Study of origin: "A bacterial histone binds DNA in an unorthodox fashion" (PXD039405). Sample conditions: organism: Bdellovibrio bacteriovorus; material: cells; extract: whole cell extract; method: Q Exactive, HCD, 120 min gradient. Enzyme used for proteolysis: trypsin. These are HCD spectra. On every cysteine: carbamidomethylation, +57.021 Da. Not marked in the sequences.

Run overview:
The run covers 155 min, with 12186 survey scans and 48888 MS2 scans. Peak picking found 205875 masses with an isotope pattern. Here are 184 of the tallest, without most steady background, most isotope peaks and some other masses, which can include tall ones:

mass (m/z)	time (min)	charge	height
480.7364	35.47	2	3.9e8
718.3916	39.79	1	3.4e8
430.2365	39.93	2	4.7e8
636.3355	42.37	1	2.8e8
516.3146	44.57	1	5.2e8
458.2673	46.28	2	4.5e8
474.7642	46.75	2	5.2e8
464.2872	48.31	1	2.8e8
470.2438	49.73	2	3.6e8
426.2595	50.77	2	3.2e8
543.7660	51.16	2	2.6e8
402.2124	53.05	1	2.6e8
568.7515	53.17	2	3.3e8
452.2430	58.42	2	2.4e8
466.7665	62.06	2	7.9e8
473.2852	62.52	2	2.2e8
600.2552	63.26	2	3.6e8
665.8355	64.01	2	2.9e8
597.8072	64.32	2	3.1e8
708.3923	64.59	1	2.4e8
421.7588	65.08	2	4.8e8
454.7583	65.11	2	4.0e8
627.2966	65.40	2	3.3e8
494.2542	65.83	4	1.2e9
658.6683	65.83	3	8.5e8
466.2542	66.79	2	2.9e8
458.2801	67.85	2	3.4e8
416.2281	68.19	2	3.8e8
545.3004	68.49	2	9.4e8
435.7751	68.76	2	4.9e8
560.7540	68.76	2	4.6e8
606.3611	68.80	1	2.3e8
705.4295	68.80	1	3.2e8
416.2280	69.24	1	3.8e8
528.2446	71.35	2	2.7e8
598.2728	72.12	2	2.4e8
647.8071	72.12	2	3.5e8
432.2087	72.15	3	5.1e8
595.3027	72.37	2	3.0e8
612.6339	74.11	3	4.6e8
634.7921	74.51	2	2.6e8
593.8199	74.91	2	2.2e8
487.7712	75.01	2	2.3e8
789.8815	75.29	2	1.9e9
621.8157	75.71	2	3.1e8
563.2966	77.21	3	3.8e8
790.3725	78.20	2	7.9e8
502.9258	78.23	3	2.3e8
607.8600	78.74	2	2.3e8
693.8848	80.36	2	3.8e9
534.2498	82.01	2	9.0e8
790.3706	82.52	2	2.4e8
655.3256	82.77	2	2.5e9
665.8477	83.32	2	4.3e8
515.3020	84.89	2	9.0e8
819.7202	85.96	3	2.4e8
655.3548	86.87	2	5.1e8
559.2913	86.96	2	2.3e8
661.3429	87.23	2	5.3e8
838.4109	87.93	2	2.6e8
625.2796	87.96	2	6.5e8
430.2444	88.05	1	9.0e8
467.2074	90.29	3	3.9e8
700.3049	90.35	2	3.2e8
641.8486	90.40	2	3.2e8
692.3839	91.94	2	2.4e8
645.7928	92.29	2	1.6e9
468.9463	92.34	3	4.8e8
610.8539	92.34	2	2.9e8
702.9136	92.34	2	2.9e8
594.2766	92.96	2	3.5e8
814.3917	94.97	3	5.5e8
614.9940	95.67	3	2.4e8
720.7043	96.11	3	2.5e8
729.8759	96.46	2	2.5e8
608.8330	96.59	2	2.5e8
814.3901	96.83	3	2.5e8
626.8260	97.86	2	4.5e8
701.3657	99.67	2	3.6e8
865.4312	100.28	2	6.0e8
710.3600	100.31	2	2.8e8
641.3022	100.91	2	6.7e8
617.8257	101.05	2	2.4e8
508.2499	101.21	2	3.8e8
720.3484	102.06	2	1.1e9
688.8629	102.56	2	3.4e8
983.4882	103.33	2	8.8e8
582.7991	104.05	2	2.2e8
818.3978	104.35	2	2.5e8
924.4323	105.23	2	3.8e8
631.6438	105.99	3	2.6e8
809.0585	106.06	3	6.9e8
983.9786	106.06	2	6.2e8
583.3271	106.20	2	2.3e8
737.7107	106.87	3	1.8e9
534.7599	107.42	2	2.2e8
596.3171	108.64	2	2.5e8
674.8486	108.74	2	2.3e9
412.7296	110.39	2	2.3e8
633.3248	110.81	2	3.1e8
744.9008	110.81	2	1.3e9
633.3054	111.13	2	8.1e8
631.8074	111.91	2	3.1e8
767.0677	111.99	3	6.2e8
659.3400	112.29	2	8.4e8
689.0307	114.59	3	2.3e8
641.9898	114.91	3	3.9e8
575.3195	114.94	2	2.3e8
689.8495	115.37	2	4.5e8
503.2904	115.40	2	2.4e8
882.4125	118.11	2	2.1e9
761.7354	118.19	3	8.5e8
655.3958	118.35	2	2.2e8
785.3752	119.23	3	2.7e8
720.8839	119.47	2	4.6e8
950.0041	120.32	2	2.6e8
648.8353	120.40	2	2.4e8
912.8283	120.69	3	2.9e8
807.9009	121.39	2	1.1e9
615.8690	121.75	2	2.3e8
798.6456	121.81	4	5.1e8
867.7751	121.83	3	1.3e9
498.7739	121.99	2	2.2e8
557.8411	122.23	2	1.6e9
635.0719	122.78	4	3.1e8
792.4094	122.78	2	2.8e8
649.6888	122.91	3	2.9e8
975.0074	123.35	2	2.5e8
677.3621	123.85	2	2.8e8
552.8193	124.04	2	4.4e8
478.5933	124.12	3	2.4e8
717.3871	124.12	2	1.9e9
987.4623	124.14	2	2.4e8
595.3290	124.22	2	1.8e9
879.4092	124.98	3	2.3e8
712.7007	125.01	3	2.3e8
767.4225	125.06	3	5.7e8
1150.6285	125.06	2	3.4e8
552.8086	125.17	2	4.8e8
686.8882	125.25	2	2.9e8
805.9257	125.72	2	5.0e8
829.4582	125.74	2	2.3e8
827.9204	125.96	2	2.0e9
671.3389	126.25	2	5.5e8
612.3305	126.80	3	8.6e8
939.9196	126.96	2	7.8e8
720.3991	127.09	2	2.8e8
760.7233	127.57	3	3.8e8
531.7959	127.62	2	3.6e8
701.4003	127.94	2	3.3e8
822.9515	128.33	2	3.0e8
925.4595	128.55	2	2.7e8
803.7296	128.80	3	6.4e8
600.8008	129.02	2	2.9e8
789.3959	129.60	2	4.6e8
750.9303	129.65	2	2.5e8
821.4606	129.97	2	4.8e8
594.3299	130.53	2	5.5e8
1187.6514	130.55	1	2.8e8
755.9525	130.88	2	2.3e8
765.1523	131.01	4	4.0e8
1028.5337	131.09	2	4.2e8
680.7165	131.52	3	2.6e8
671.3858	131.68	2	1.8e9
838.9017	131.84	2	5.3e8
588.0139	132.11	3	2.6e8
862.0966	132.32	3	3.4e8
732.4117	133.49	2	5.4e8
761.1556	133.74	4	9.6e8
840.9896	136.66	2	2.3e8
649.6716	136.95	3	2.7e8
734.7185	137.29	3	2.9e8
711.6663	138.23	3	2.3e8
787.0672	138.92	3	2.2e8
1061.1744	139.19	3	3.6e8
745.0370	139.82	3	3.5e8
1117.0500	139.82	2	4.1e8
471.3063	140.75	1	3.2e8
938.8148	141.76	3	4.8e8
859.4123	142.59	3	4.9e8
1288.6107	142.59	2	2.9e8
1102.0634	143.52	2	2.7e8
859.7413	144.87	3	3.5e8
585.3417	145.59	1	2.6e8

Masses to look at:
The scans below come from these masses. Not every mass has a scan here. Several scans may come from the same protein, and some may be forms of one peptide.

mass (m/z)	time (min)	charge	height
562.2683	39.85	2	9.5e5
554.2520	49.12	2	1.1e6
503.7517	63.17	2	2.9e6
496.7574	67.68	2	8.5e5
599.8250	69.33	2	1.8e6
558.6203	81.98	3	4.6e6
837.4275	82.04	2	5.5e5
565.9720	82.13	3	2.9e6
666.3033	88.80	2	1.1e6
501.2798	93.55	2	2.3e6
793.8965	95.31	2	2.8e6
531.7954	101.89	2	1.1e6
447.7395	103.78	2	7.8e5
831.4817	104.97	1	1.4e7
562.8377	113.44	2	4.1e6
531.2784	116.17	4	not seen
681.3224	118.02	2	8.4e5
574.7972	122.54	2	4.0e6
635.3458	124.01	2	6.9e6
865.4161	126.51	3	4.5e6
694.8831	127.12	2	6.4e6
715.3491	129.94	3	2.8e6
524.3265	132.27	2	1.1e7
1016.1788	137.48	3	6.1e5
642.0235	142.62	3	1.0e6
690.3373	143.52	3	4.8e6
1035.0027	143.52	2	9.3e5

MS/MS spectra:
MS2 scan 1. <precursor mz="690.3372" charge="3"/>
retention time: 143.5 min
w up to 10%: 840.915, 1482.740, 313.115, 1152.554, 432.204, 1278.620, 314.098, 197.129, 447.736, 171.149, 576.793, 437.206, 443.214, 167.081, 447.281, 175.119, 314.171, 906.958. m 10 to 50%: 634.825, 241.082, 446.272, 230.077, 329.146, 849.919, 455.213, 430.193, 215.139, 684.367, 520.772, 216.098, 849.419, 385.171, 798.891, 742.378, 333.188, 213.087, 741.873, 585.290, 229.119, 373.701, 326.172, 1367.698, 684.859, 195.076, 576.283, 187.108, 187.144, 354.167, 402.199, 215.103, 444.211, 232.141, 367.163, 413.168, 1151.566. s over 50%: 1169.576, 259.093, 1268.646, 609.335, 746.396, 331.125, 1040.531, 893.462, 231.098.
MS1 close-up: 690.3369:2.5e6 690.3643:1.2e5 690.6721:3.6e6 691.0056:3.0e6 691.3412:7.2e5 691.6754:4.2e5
Candidates:
  EEITNDVVEFFHYLTGR [0.99]
Labelled peaks:
175.119,y1
232.141,y2
333.188,y3
446.272,y4
609.335,y5
746.396,y6
373.701,y6^2
893.462,y7
1040.531,y8
520.772,y8^2
1169.576,y9
585.290,y9^2
1268.646,y10
634.825,y10^2
1482.740,y12
741.873,y12^2
798.891,y13^2
849.419,y14^2
259.093,b2
1151.566,y9-18
1152.554,y9-17
576.283,y9-18^2
241.082,b2-18
354.167,b3-18
455.213,b4-18
231.098,a2
187.108,int DV-28
187.144,int IT-28
197.129,int IT-18
215.103,int DV
215.139,int IT
216.098,int TN
229.119,int VE
230.077,int ND
313.115,int TND-18
314.171,int DVV
329.146,int NDV
331.125,int TND
430.193,int TNDV
432.204,int FFH
443.214,int DVVE
444.211,int ITND
742.378,y12^2 isotope
849.919,y14^2 isotope

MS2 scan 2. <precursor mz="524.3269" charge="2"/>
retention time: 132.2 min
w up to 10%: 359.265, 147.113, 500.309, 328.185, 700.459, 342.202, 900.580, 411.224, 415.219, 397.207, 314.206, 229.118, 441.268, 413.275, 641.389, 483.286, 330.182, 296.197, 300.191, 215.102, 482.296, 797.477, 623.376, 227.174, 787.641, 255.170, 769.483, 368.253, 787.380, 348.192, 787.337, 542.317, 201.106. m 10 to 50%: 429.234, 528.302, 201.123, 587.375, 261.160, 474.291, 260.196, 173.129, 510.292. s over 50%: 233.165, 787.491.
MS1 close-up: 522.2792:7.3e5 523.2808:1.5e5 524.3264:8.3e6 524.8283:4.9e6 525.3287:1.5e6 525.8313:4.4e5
Candidates:
  FISLLDVIK [0.99]
Labelled peaks:
147.113,y1
260.196,y2
359.265,y3
474.291,y4
587.375,y5
700.459,y6
787.491,y7
900.580,y8
261.160,b2
348.192,b3
769.483,y7-18
330.182,b3-18
233.165,a2
173.129,int IS-28
201.123,int IS
215.102,int DV
227.174,int LL
229.118,int LD
296.197,int ISL-18
314.206,int ISL
328.185,int LDV
342.202,int LLD
429.234,int SLLD
441.268,int LLDV

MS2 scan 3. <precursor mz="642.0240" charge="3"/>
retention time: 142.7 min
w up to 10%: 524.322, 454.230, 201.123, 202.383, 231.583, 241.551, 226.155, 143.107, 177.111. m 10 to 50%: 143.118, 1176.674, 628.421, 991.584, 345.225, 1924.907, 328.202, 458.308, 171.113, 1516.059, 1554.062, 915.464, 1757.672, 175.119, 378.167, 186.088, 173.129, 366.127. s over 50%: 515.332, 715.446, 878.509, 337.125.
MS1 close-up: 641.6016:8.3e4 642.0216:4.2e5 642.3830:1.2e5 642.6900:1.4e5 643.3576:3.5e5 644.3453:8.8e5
Candidates:
  GLLSDYVGQLYSLGLGIR [0.99]
Labelled peaks:
175.119,y1
345.225,y3
458.308,y4
515.332,y5
628.421,y6
715.446,y7
878.509,y8
1176.674,y11
171.113,b2
328.202,y3-17
915.464,b9-18
143.118,a2
173.129,int LS-28
186.088,int GQ
201.123,int LS
366.127,int SDY
378.167,int DYV

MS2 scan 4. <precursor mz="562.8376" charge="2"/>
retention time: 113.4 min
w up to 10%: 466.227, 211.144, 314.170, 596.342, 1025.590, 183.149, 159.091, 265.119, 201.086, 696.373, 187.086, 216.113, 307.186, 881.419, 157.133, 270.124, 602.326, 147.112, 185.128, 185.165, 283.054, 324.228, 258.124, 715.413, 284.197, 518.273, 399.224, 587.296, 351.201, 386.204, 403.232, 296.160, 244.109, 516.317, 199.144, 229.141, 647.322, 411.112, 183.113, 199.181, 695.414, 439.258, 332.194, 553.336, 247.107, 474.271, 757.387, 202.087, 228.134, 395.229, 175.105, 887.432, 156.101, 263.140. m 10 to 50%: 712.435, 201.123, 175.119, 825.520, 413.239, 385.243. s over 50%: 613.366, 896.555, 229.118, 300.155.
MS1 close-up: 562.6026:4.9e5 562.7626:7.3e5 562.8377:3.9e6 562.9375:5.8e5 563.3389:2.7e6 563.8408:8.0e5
Candidates:
  VEAIVPILDR [0.99]
Labelled peaks:
175.119,y1
403.232,y3
516.317,y4
613.366,y5
307.186,y5^2
712.435,y6
825.520,y7
896.555,y8
1025.590,y9
229.118,b2
300.155,b3
413.239,b4
386.204,y3-17
596.342,y5-17
695.414,y6-17
395.229,b4-18
201.123,a2
385.243,a4
157.133,int AI-28
183.149,int PI-28
185.128,int AI
201.086,int EA
211.144,int PI
284.197,int AIV
296.160,int EAI-18
314.170,int EAI
324.228,int PIL
202.087,int EA isotope

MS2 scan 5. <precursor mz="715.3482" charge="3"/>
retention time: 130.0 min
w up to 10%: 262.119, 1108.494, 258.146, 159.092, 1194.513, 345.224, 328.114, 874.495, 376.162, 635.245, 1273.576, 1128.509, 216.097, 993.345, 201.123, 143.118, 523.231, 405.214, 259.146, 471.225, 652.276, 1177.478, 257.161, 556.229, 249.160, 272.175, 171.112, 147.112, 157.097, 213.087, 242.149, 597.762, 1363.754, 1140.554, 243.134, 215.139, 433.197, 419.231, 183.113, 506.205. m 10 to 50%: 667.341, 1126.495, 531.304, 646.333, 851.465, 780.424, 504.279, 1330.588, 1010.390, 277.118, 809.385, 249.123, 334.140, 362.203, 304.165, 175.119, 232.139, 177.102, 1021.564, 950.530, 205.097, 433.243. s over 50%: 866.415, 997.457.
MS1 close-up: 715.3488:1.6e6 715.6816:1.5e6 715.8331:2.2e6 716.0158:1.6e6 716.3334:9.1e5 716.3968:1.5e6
Candidates:
  FNNFEENDIAVALYAASQK [0.99]
Labelled peaks:
147.112,y1
362.203,y3
433.243,y4
504.279,y5
667.341,y6
780.424,y7
851.465,y8
950.530,y9
1021.564,y10
262.119,b2
376.162,b3
523.231,b4
652.276,b5
1010.390,b8
1194.513,b10
257.161,y2-18
258.146,y2-17
506.205,b4-17
635.245,b5-17
993.345,b8-17
1177.478,b10-17
242.149,int AVA
419.231,int ALYA

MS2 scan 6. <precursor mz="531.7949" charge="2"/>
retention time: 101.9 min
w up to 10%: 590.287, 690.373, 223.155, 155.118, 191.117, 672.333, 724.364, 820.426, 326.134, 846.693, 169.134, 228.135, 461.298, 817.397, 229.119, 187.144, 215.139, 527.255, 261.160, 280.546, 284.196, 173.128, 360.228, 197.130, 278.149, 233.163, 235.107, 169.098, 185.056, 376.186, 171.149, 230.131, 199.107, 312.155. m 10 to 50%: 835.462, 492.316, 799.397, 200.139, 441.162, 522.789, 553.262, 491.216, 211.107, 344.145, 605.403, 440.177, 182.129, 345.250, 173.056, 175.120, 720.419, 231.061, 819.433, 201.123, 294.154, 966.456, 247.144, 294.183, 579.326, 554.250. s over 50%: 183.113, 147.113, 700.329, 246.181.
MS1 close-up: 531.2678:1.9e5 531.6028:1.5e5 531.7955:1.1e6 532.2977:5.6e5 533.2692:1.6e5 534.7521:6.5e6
Candidates:
  QVDDIFVVK [0.99]
Labelled peaks:
147.113,y1
246.181,y2
345.250,y3
492.316,y4
605.403,y5
835.462,y7
228.135,b2
211.107,b2-17
326.134,b3-17
440.177,b4-18
441.162,b4-17
553.262,b5-18
554.250,b5-17
700.329,b6-18
799.397,b7-18
200.139,a2
522.789,parent-18^2
201.123,int DI-28
229.119,int DI
231.061,int DD
233.163,int IF-28
247.144,int FV
261.160,int IF
344.145,int DDI
360.228,int IFV
376.186,int DIF
491.216,int DDIF

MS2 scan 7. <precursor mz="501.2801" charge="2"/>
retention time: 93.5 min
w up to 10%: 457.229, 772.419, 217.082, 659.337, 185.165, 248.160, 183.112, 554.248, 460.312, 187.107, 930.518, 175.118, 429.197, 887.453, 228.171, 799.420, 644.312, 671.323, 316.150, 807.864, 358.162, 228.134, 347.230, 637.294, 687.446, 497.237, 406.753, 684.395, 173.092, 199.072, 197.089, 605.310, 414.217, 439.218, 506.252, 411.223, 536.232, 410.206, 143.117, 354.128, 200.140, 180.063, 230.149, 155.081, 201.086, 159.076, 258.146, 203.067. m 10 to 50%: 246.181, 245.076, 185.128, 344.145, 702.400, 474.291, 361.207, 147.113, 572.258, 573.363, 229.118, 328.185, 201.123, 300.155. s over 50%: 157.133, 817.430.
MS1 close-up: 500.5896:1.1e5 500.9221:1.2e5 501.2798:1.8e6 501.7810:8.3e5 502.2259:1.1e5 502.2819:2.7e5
Candidates:
  ALDEVLDVK [0.99]
Labelled peaks:
147.113,y1
246.181,y2
361.207,y3
474.291,y4
573.363,y5
702.400,y6
817.430,y7
930.518,y8
185.128,b2
300.155,b3
429.197,b4
228.171,y2-18
684.395,y6-18
799.420,y7-18
157.133,a2
201.123,int LD-28
217.082,int DE-28
229.118,int LD
245.076,int DE
328.185,int VLD
344.145,int DEV
358.162,int LDE
457.229,int LDEV

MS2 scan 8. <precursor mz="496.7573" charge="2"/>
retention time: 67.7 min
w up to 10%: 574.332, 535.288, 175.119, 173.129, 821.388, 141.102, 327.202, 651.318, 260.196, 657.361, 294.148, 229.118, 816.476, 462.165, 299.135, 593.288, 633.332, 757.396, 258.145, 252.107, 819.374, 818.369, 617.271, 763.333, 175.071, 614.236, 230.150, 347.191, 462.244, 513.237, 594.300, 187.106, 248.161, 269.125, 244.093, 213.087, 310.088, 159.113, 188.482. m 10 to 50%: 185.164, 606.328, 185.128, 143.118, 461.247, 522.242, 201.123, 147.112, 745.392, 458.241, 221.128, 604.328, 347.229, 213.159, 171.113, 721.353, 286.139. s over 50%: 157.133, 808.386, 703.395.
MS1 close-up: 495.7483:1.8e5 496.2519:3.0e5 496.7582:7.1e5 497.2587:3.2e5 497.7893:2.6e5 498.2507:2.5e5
Candidates:
  ALSDAGMSIK [0.99]
Labelled peaks:
147.112,y1
260.196,y2
347.229,y3
535.288,y5
606.328,y6
721.353,y7
808.386,y8
185.128,b2
157.133,a2
173.129,int LS-28
201.123,int LS
244.093,int DAG

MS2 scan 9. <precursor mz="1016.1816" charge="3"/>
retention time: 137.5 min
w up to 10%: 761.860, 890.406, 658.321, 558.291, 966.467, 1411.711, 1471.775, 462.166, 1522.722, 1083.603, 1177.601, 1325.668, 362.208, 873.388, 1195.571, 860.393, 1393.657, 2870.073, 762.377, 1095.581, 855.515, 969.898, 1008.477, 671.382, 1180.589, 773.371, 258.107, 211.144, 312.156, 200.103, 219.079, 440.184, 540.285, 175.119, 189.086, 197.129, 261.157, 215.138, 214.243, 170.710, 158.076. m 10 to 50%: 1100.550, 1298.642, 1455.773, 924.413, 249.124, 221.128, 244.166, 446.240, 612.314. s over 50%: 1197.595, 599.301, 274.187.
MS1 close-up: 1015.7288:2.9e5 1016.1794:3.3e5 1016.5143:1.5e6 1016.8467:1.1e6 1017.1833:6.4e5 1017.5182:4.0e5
Candidates:
  TFLTAEQFQQAQEILTPPLMTPDGDVR [0.99]
Labelled peaks:
175.119,y1
274.187,y2
446.240,y4
658.321,y6
890.406,y8
1100.550,y10
1197.595,y11
599.301,y11^2
1298.642,y12
249.124,b2
362.208,b3
1522.722,b13
221.128,a2
197.129,int LT-18
200.103,int QA
211.144,int PL
215.138,int LT
258.107,int EQ
540.285,int PPLMT

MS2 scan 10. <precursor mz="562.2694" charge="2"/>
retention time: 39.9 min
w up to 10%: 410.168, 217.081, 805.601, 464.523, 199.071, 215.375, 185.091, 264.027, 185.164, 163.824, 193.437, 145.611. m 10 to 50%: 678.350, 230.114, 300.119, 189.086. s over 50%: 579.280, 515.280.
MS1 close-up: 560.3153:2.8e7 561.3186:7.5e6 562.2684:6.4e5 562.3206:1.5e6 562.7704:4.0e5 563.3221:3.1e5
Candidates:
  DTTQVPSTM[+15.9949]K [0.85]
  something else [0.15]
Labelled peaks:
579.280,y5
678.350,y6
217.081,b2
515.280,y5-64
199.071,b2-18
300.119,b3-18
189.086,a2
185.091,int PS
230.114,int TQ

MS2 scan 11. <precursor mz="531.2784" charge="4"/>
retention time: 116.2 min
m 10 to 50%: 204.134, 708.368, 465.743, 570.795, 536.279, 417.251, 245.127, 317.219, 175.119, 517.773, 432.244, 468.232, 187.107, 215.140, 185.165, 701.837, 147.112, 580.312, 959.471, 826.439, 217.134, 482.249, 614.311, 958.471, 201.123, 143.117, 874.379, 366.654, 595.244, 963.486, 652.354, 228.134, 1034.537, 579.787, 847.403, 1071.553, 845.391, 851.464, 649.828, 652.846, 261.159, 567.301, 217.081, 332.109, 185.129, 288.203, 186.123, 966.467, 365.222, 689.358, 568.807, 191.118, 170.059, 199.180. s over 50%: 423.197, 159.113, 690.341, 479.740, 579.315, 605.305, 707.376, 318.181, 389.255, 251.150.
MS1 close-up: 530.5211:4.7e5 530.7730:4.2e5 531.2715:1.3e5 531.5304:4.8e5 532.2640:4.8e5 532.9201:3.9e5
Candidates:
  LHLDGHGDILSSAVQFDLGK [0.99]
Labelled peaks:
147.112,y1
204.134,y2
317.219,y3
159.113,y3^2
432.244,y4
579.315,y5
707.376,y6
251.150,b2
536.279,b5
845.391,b8
423.197,b8^2
958.471,b9
479.740,b9^2
1071.553,b10
708.368,b14^2
186.123,y2-18
187.107,y2-17
689.358,y6-18
690.341,y6-17
570.795,b11-18^2
614.311,b12-18^2
649.828,b13-18^2
201.123,int LS
228.134,int VQ
959.471,b9 isotope

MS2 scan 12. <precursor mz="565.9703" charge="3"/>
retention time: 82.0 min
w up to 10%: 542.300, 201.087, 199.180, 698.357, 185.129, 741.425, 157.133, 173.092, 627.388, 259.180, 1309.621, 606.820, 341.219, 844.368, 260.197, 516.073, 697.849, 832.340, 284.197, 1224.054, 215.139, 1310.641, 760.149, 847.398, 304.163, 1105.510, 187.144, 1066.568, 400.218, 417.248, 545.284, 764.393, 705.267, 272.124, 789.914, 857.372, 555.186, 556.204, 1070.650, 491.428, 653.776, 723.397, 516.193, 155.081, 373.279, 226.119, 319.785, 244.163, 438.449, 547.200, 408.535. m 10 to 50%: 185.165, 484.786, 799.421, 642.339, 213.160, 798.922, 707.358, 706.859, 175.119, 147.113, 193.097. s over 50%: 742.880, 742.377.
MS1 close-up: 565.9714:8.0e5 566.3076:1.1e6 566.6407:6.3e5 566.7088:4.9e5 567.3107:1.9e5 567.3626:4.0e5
Candidates:
  VLAEAEDARNPLLER [0.99]
Labelled peaks:
175.119,y1
304.163,y2
417.248,y3
627.388,y5
741.425,y6
484.786,y8^2
542.300,y9^2
606.820,y10^2
642.339,y11^2
706.859,y12^2
742.377,y13^2
798.922,y14^2
213.160,b2
284.197,b3
400.218,y3-17
1066.568,y9-17
697.849,y12-18^2
789.914,y14-18^2
185.165,a2
157.133,int LA-28
173.092,int AE-28
185.129,int LA
201.087,int AE
272.124,int AEA
707.358,y12^2 isotope
742.880,y13^2 isotope
799.421,y14^2 isotope

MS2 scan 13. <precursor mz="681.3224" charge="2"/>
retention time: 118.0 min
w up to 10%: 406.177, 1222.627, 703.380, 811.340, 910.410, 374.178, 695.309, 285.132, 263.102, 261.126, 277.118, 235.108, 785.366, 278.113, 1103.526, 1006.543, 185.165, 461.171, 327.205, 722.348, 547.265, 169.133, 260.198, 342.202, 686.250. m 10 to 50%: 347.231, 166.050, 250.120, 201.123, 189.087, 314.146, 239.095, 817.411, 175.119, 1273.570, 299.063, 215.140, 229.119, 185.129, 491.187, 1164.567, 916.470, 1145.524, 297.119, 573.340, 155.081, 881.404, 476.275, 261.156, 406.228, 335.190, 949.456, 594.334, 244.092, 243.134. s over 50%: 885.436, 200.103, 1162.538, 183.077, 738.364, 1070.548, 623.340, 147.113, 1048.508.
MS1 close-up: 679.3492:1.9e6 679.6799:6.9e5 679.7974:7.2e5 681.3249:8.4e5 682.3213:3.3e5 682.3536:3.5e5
Candidates:
  AQNYFDFESLK [0.99]
Labelled peaks:
147.113,y1
260.198,y2
347.231,y3
476.275,y4
623.340,y5
738.364,y6
885.436,y7
1048.508,y8
1162.538,y9
200.103,b2
314.146,b3
1145.524,y9-17
1273.570,y10-17
183.077,b2-17
297.119,b3-17
201.123,int SL
235.108,int FD-28
250.120,int NY-28
263.102,int FD
277.118,int FE
278.113,int NY

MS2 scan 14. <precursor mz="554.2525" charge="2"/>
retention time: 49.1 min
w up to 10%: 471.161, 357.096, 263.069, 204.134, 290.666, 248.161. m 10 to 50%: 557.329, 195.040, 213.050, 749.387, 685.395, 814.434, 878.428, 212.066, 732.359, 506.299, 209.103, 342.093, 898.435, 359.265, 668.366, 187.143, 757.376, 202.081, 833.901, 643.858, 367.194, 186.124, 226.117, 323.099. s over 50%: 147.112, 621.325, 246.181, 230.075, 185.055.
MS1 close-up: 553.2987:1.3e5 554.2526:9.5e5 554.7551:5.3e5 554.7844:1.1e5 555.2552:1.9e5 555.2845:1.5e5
Candidates:
  DNEQDM[+15.9949]IVK [0.99]
Labelled peaks:
147.112,y1
246.181,y2
359.265,y3
506.299,y4
621.325,y5
749.387,y6
878.428,y7
230.075,b2
557.329,y5-64
732.359,y6-17
814.434,y7-64
212.066,b2-18
213.050,b2-17
342.093,b3-17
202.081,a2
263.069,int DM[+15.9949]

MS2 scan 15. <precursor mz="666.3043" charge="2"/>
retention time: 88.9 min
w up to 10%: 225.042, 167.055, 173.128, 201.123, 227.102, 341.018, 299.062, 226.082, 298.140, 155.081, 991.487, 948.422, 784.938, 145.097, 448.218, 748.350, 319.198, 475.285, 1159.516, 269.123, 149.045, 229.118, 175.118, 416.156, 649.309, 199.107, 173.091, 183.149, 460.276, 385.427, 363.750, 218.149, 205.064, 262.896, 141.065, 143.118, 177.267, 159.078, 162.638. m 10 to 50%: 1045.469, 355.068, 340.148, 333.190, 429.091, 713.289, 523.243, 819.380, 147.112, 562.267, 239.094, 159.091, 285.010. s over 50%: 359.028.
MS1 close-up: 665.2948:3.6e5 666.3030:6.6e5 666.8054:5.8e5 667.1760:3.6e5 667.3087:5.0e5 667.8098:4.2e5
Candidates:
  ATNPEAWNDWK [0.99]
Labelled peaks:
147.112,y1
333.190,y2
448.218,y3
562.267,y4
748.350,y5
819.380,y6
948.422,y7
1045.469,y8
523.243,y8^2
1159.516,y9
173.091,b2
155.081,b2-18
269.123,b3-18
145.097,a2
298.140,int PEA
416.156,int WND
713.289,int PEAWND
159.091,W immonium

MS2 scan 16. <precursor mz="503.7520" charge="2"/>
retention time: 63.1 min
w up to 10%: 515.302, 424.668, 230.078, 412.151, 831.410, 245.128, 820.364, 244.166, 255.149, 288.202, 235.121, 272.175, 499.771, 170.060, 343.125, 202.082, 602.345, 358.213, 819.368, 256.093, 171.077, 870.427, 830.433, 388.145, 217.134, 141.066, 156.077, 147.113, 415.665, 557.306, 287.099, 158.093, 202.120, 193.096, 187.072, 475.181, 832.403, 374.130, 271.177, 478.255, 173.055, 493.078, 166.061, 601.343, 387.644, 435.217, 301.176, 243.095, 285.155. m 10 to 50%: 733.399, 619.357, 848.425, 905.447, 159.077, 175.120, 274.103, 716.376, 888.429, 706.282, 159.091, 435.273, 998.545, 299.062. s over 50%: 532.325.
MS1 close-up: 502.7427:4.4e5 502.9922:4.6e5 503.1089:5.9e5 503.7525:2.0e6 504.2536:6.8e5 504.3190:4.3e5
Candidates:
  TGDNSPFIR [0.99]
Labelled peaks:
175.120,y1
288.202,y2
435.273,y3
532.325,y4
619.357,y5
733.399,y6
848.425,y7
905.447,y8
159.077,b2
274.103,b3
388.145,b4
475.181,b5
158.093,y1-17
271.177,y2-17
515.302,y4-17
601.343,y5-18
301.176,y5-18^2
716.376,y6-17
831.410,y7-17
888.429,y8-17
141.066,b2-18
256.093,b3-18
173.055,int GD
202.082,int NS
217.134,int PF-28
230.078,int DN
245.128,int PF
287.099,int GDN
358.213,int PFI
374.130,int GDNS

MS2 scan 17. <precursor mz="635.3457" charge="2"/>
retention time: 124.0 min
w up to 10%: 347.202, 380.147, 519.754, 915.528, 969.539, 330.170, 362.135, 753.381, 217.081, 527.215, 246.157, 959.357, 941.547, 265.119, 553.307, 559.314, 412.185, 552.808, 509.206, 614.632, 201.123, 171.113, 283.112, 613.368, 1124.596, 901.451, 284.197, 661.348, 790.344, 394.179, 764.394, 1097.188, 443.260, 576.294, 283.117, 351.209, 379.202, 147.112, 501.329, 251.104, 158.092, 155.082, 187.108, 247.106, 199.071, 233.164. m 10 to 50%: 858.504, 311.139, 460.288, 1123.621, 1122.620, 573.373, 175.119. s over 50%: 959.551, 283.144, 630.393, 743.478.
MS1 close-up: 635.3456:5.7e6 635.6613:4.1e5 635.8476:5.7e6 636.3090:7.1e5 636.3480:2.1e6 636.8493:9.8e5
Candidates:
  FYTDLGLLTAR [0.99]
Labelled peaks:
175.119,y1
246.157,y2
347.202,y3
460.288,y4
573.373,y5
630.393,y6
743.478,y7
858.504,y8
959.551,y9
1122.620,y10
311.139,b2
412.185,b3
527.215,b4
158.092,y1-17
443.260,y4-17
613.368,y6-17
941.547,y9-18
552.808,y10-18^2
394.179,b3-18
509.206,b4-18
283.144,a2
171.113,int LG
199.071,int TD-18
217.081,int TD
247.106,int YT-18
265.119,int YT
284.197,int LGL
362.135,int YTD-18
380.147,int YTD
553.307,y10-18^2 isotope
1123.621,y10 isotope

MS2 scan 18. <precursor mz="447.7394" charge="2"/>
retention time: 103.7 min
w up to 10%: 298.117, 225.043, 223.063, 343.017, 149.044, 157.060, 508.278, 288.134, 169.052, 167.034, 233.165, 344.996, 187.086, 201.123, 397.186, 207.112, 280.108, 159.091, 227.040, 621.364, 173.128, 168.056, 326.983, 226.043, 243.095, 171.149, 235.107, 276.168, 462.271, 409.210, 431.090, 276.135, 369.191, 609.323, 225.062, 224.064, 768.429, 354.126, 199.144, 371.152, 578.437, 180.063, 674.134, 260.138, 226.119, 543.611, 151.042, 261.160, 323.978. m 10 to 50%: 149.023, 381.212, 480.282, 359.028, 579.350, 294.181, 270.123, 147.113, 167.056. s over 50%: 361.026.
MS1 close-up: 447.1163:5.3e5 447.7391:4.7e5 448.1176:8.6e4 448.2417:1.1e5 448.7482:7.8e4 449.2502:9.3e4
Candidates:
  EWVVSFK [0.99]
Labelled peaks:
147.113,y1
294.181,y2
381.212,y3
480.282,y4
579.350,y5
276.168,y2-18
462.271,y4-18
298.117,b2-18
397.186,b3-18
288.134,a2
159.091,W immonium

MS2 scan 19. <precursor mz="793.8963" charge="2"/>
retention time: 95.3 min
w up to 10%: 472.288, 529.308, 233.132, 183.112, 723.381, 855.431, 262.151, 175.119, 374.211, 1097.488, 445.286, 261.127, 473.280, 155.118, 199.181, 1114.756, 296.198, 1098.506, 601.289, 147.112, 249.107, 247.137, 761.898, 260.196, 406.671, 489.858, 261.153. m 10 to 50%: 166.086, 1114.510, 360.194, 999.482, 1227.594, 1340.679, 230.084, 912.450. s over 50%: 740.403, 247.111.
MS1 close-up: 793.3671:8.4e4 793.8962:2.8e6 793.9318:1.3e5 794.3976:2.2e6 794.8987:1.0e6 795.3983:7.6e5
Candidates:
  VM[+15.9949]ILDSGDPNGPLSR [0.99]
Labelled peaks:
175.119,y1
262.151,y2
472.288,y4
529.308,y5
740.403,y7
855.431,y8
912.450,y9
999.482,y10
1114.510,y11
1227.594,y12
1340.679,y13
247.111,b2
360.194,b3
473.280,b4
723.381,y7-17
183.112,b2-64
296.198,b3-64
1097.488,b11-18
445.286,a4
761.898,parent-64^2
233.132,int M[+15.9949]I-28
261.127,int M[+15.9949]I
374.211,int M[+15.9949]IL

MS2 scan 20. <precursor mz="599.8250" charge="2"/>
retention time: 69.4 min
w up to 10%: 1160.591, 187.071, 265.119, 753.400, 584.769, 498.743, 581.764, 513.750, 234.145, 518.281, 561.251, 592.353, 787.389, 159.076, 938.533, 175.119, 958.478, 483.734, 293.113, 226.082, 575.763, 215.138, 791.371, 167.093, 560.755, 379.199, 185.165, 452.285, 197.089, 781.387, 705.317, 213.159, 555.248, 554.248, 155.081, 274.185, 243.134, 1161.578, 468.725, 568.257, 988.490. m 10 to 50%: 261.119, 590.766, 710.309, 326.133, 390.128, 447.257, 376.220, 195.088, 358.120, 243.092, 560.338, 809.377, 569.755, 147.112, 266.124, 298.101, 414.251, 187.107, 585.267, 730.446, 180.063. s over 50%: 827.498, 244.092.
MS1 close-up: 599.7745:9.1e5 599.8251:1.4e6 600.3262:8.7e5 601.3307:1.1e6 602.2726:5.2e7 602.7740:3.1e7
Candidates:
  GADQPGLLASAAK [0.99]
Labelled peaks:
147.112,y1
376.220,y4
447.257,y5
560.338,y6
730.446,y8
827.498,y9
414.251,y9^2
244.092,b3
938.533,y10-17
226.082,b3-18
452.285,int PGLLA

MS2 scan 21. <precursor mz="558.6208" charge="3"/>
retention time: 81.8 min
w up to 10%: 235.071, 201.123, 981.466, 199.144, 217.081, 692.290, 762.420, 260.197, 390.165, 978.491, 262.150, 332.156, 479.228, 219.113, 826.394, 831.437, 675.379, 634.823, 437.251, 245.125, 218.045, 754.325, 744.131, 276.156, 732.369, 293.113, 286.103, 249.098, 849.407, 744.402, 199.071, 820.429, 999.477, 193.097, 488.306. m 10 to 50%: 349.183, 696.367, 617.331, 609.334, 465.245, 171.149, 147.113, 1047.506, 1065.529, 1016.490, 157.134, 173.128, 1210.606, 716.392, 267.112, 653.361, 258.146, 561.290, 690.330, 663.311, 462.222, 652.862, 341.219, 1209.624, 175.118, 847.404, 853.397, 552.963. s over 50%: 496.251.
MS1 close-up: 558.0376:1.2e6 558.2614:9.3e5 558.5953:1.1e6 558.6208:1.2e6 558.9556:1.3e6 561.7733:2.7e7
Candidates:
  VVEHPLSSESLFSSR [0.99]
Labelled peaks:
175.118,y1
262.150,y2
349.183,y3
496.251,y4
609.334,y5
696.367,y6
999.477,y9
1209.624,y11
199.144,b2
465.245,b4
675.379,b6
762.420,b7
978.491,b9
1065.529,b10
245.125,y2-17
332.156,y3-17
479.228,y4-17
981.466,y9-18
744.402,b7-18
831.437,b8-18
1047.506,b10-18
171.149,a2
437.251,a4
173.128,int LS-28
199.071,int SE-18
201.123,int LS
217.081,int SE

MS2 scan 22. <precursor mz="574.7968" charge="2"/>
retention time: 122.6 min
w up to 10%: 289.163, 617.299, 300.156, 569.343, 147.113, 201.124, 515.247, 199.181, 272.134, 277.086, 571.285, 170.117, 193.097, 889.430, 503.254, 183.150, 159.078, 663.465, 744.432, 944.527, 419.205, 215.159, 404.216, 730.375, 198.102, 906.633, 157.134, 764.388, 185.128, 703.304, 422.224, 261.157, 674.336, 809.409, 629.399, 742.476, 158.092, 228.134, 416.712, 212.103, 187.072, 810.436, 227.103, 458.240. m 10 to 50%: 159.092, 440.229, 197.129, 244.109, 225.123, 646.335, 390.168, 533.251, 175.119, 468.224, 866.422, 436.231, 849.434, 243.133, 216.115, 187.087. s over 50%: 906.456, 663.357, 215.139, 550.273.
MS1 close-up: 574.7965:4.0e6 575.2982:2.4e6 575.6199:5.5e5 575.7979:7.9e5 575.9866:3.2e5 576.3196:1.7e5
Candidates:
  EIGWLNFNR [0.99]
Labelled peaks:
175.119,y1
289.163,y2
436.231,y3
550.273,y4
663.357,y5
849.434,y6
906.456,y7
243.133,b2
300.156,b3
158.092,y1-17
272.134,y2-17
419.205,y3-17
533.251,y4-17
646.335,y5-17
416.712,y6-17^2
889.430,y7-17
225.123,b2-18
468.224,b4-18
215.139,a2
216.115,int GW-28
228.134,int LN
244.109,int GW
159.092,W immonium
Likely also present: M[+15.9949]EIINLEGYIEQEK (3+), giving y1 147.113, b2 277.086, b3 390.168, y3 404.216, b4 503.254, b5 617.299, b6 730.375, y6 809.409, y7 866.422

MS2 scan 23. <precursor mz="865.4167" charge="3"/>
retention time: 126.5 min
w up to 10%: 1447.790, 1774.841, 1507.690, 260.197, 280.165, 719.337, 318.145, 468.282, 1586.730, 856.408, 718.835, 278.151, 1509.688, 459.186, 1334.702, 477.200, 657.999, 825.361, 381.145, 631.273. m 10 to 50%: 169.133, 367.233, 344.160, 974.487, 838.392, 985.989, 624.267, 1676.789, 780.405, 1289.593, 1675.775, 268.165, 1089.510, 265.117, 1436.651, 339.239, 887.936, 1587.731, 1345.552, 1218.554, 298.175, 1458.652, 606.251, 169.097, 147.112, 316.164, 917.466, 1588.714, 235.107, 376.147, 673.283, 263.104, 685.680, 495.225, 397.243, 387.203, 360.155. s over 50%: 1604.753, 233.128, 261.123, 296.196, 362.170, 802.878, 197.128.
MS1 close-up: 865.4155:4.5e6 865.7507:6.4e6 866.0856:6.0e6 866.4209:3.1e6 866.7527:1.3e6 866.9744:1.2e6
Candidates:
  FDPYTPVVAPAFAEDGHGMFNAIK [0.99]
Labelled peaks:
147.112,y1
260.197,y2
780.405,y7
917.466,y8
974.487,y9
1089.510,y10
1218.554,y11
1289.593,y12
1436.651,y13
718.835,y13^2
1507.690,y14
1604.753,y15
802.878,y15^2
1675.775,y16
838.392,y16^2
1774.841,y17
887.936,y17^2
985.989,y19^2
263.104,b2
360.155,b3
624.267,b5
1586.730,y15-18
1587.731,y15-17
606.251,b5-18
235.107,a2
268.165,int VAP
280.165,int TPV-18
296.196,int PVV
298.175,int TPV
316.164,int PAF
344.160,int PYT-18
362.170,int PYT
367.233,int PVVA
376.147,int DPY
387.203,int APAF
397.243,int TPVV
477.200,int DPYT
631.273,int PAFAED
719.337,y13^2 isotope
1676.789,y16 isotope

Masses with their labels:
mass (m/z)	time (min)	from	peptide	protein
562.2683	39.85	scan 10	DTTQVPSTM[+15.9949]K	lptE
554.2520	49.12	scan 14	DNEQDM[+15.9949]IVK	lptE
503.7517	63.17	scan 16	TGDNSPFIR	ppk
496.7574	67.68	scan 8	ALSDAGMSIK	glnD
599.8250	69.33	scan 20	GADQPGLLASAAK	glnD
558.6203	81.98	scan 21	VVEHPLSSESLFSSR	ppk
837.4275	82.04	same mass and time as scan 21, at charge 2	VVEHPLSSESLFSSR	ppk
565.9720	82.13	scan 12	VLAEAEDARNPLLER	ppk
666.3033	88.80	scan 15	ATNPEAWNDWK	glnD
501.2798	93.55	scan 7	ALDEVLDVK	glnD
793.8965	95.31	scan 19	VM[+15.9949]ILDSGDPNGPLSR	lptE
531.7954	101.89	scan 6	QVDDIFVVK	glnD
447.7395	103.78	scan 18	EWVVSFK	glnD
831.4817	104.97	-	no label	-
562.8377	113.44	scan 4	VEAIVPILDR	ppk
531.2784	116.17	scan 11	LHLDGHGDILSSAVQFDLGK	glnD
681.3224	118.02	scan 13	AQNYFDFESLK	glnD
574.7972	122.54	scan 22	EIGWLNFNR	ppk
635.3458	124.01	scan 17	FYTDLGLLTAR	ppk
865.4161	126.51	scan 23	FDPYTPVVAPAFAEDGHGMFNAIK	ppk
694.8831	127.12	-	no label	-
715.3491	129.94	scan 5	FNNFEENDIAVALYAASQK	ppk
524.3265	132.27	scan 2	FISLLDVIK	ppk
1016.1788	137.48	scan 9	TFLTAEQFQQAQEILTPPLMTPDGDVR	glnD
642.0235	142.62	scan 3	GLLSDYVGQLYSLGLGIR	glnD
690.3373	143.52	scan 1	EEITNDVVEFFHYLTGR	ppk
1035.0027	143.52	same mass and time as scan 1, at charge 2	EEITNDVVEFFHYLTGR	ppk

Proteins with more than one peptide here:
- Scans 1, 2, 4, 5, 12, 16, 17, 21, 22 and 23: 10 peptides of Polyphosphate kinase (ppk, Q6MP55). These scans cover residues 23-46, 48-62, 224-232, 337-360, 400-408, 491-518, 561-579 and 650-659 of its 726 residues.
- Scans 3, 6, 7, 8, 9, 11, 13, 15, 18 and 20: 10 peptides of Protein-P-II uridylyltransferase (glnD, Q6MLQ2). These scans cover residues 5-31, 235-254, 346-354, 527-537, 553-563, 629-646, 704-733 and 743-751 of its 769 residues.
- Scans 10, 14 and 19: 3 peptides of LPS-assembly lipoprotein LptE (lptE, P0ADC1, Escherichia coli). These scans cover residues 25-49 and 137-145 of its 193 residues.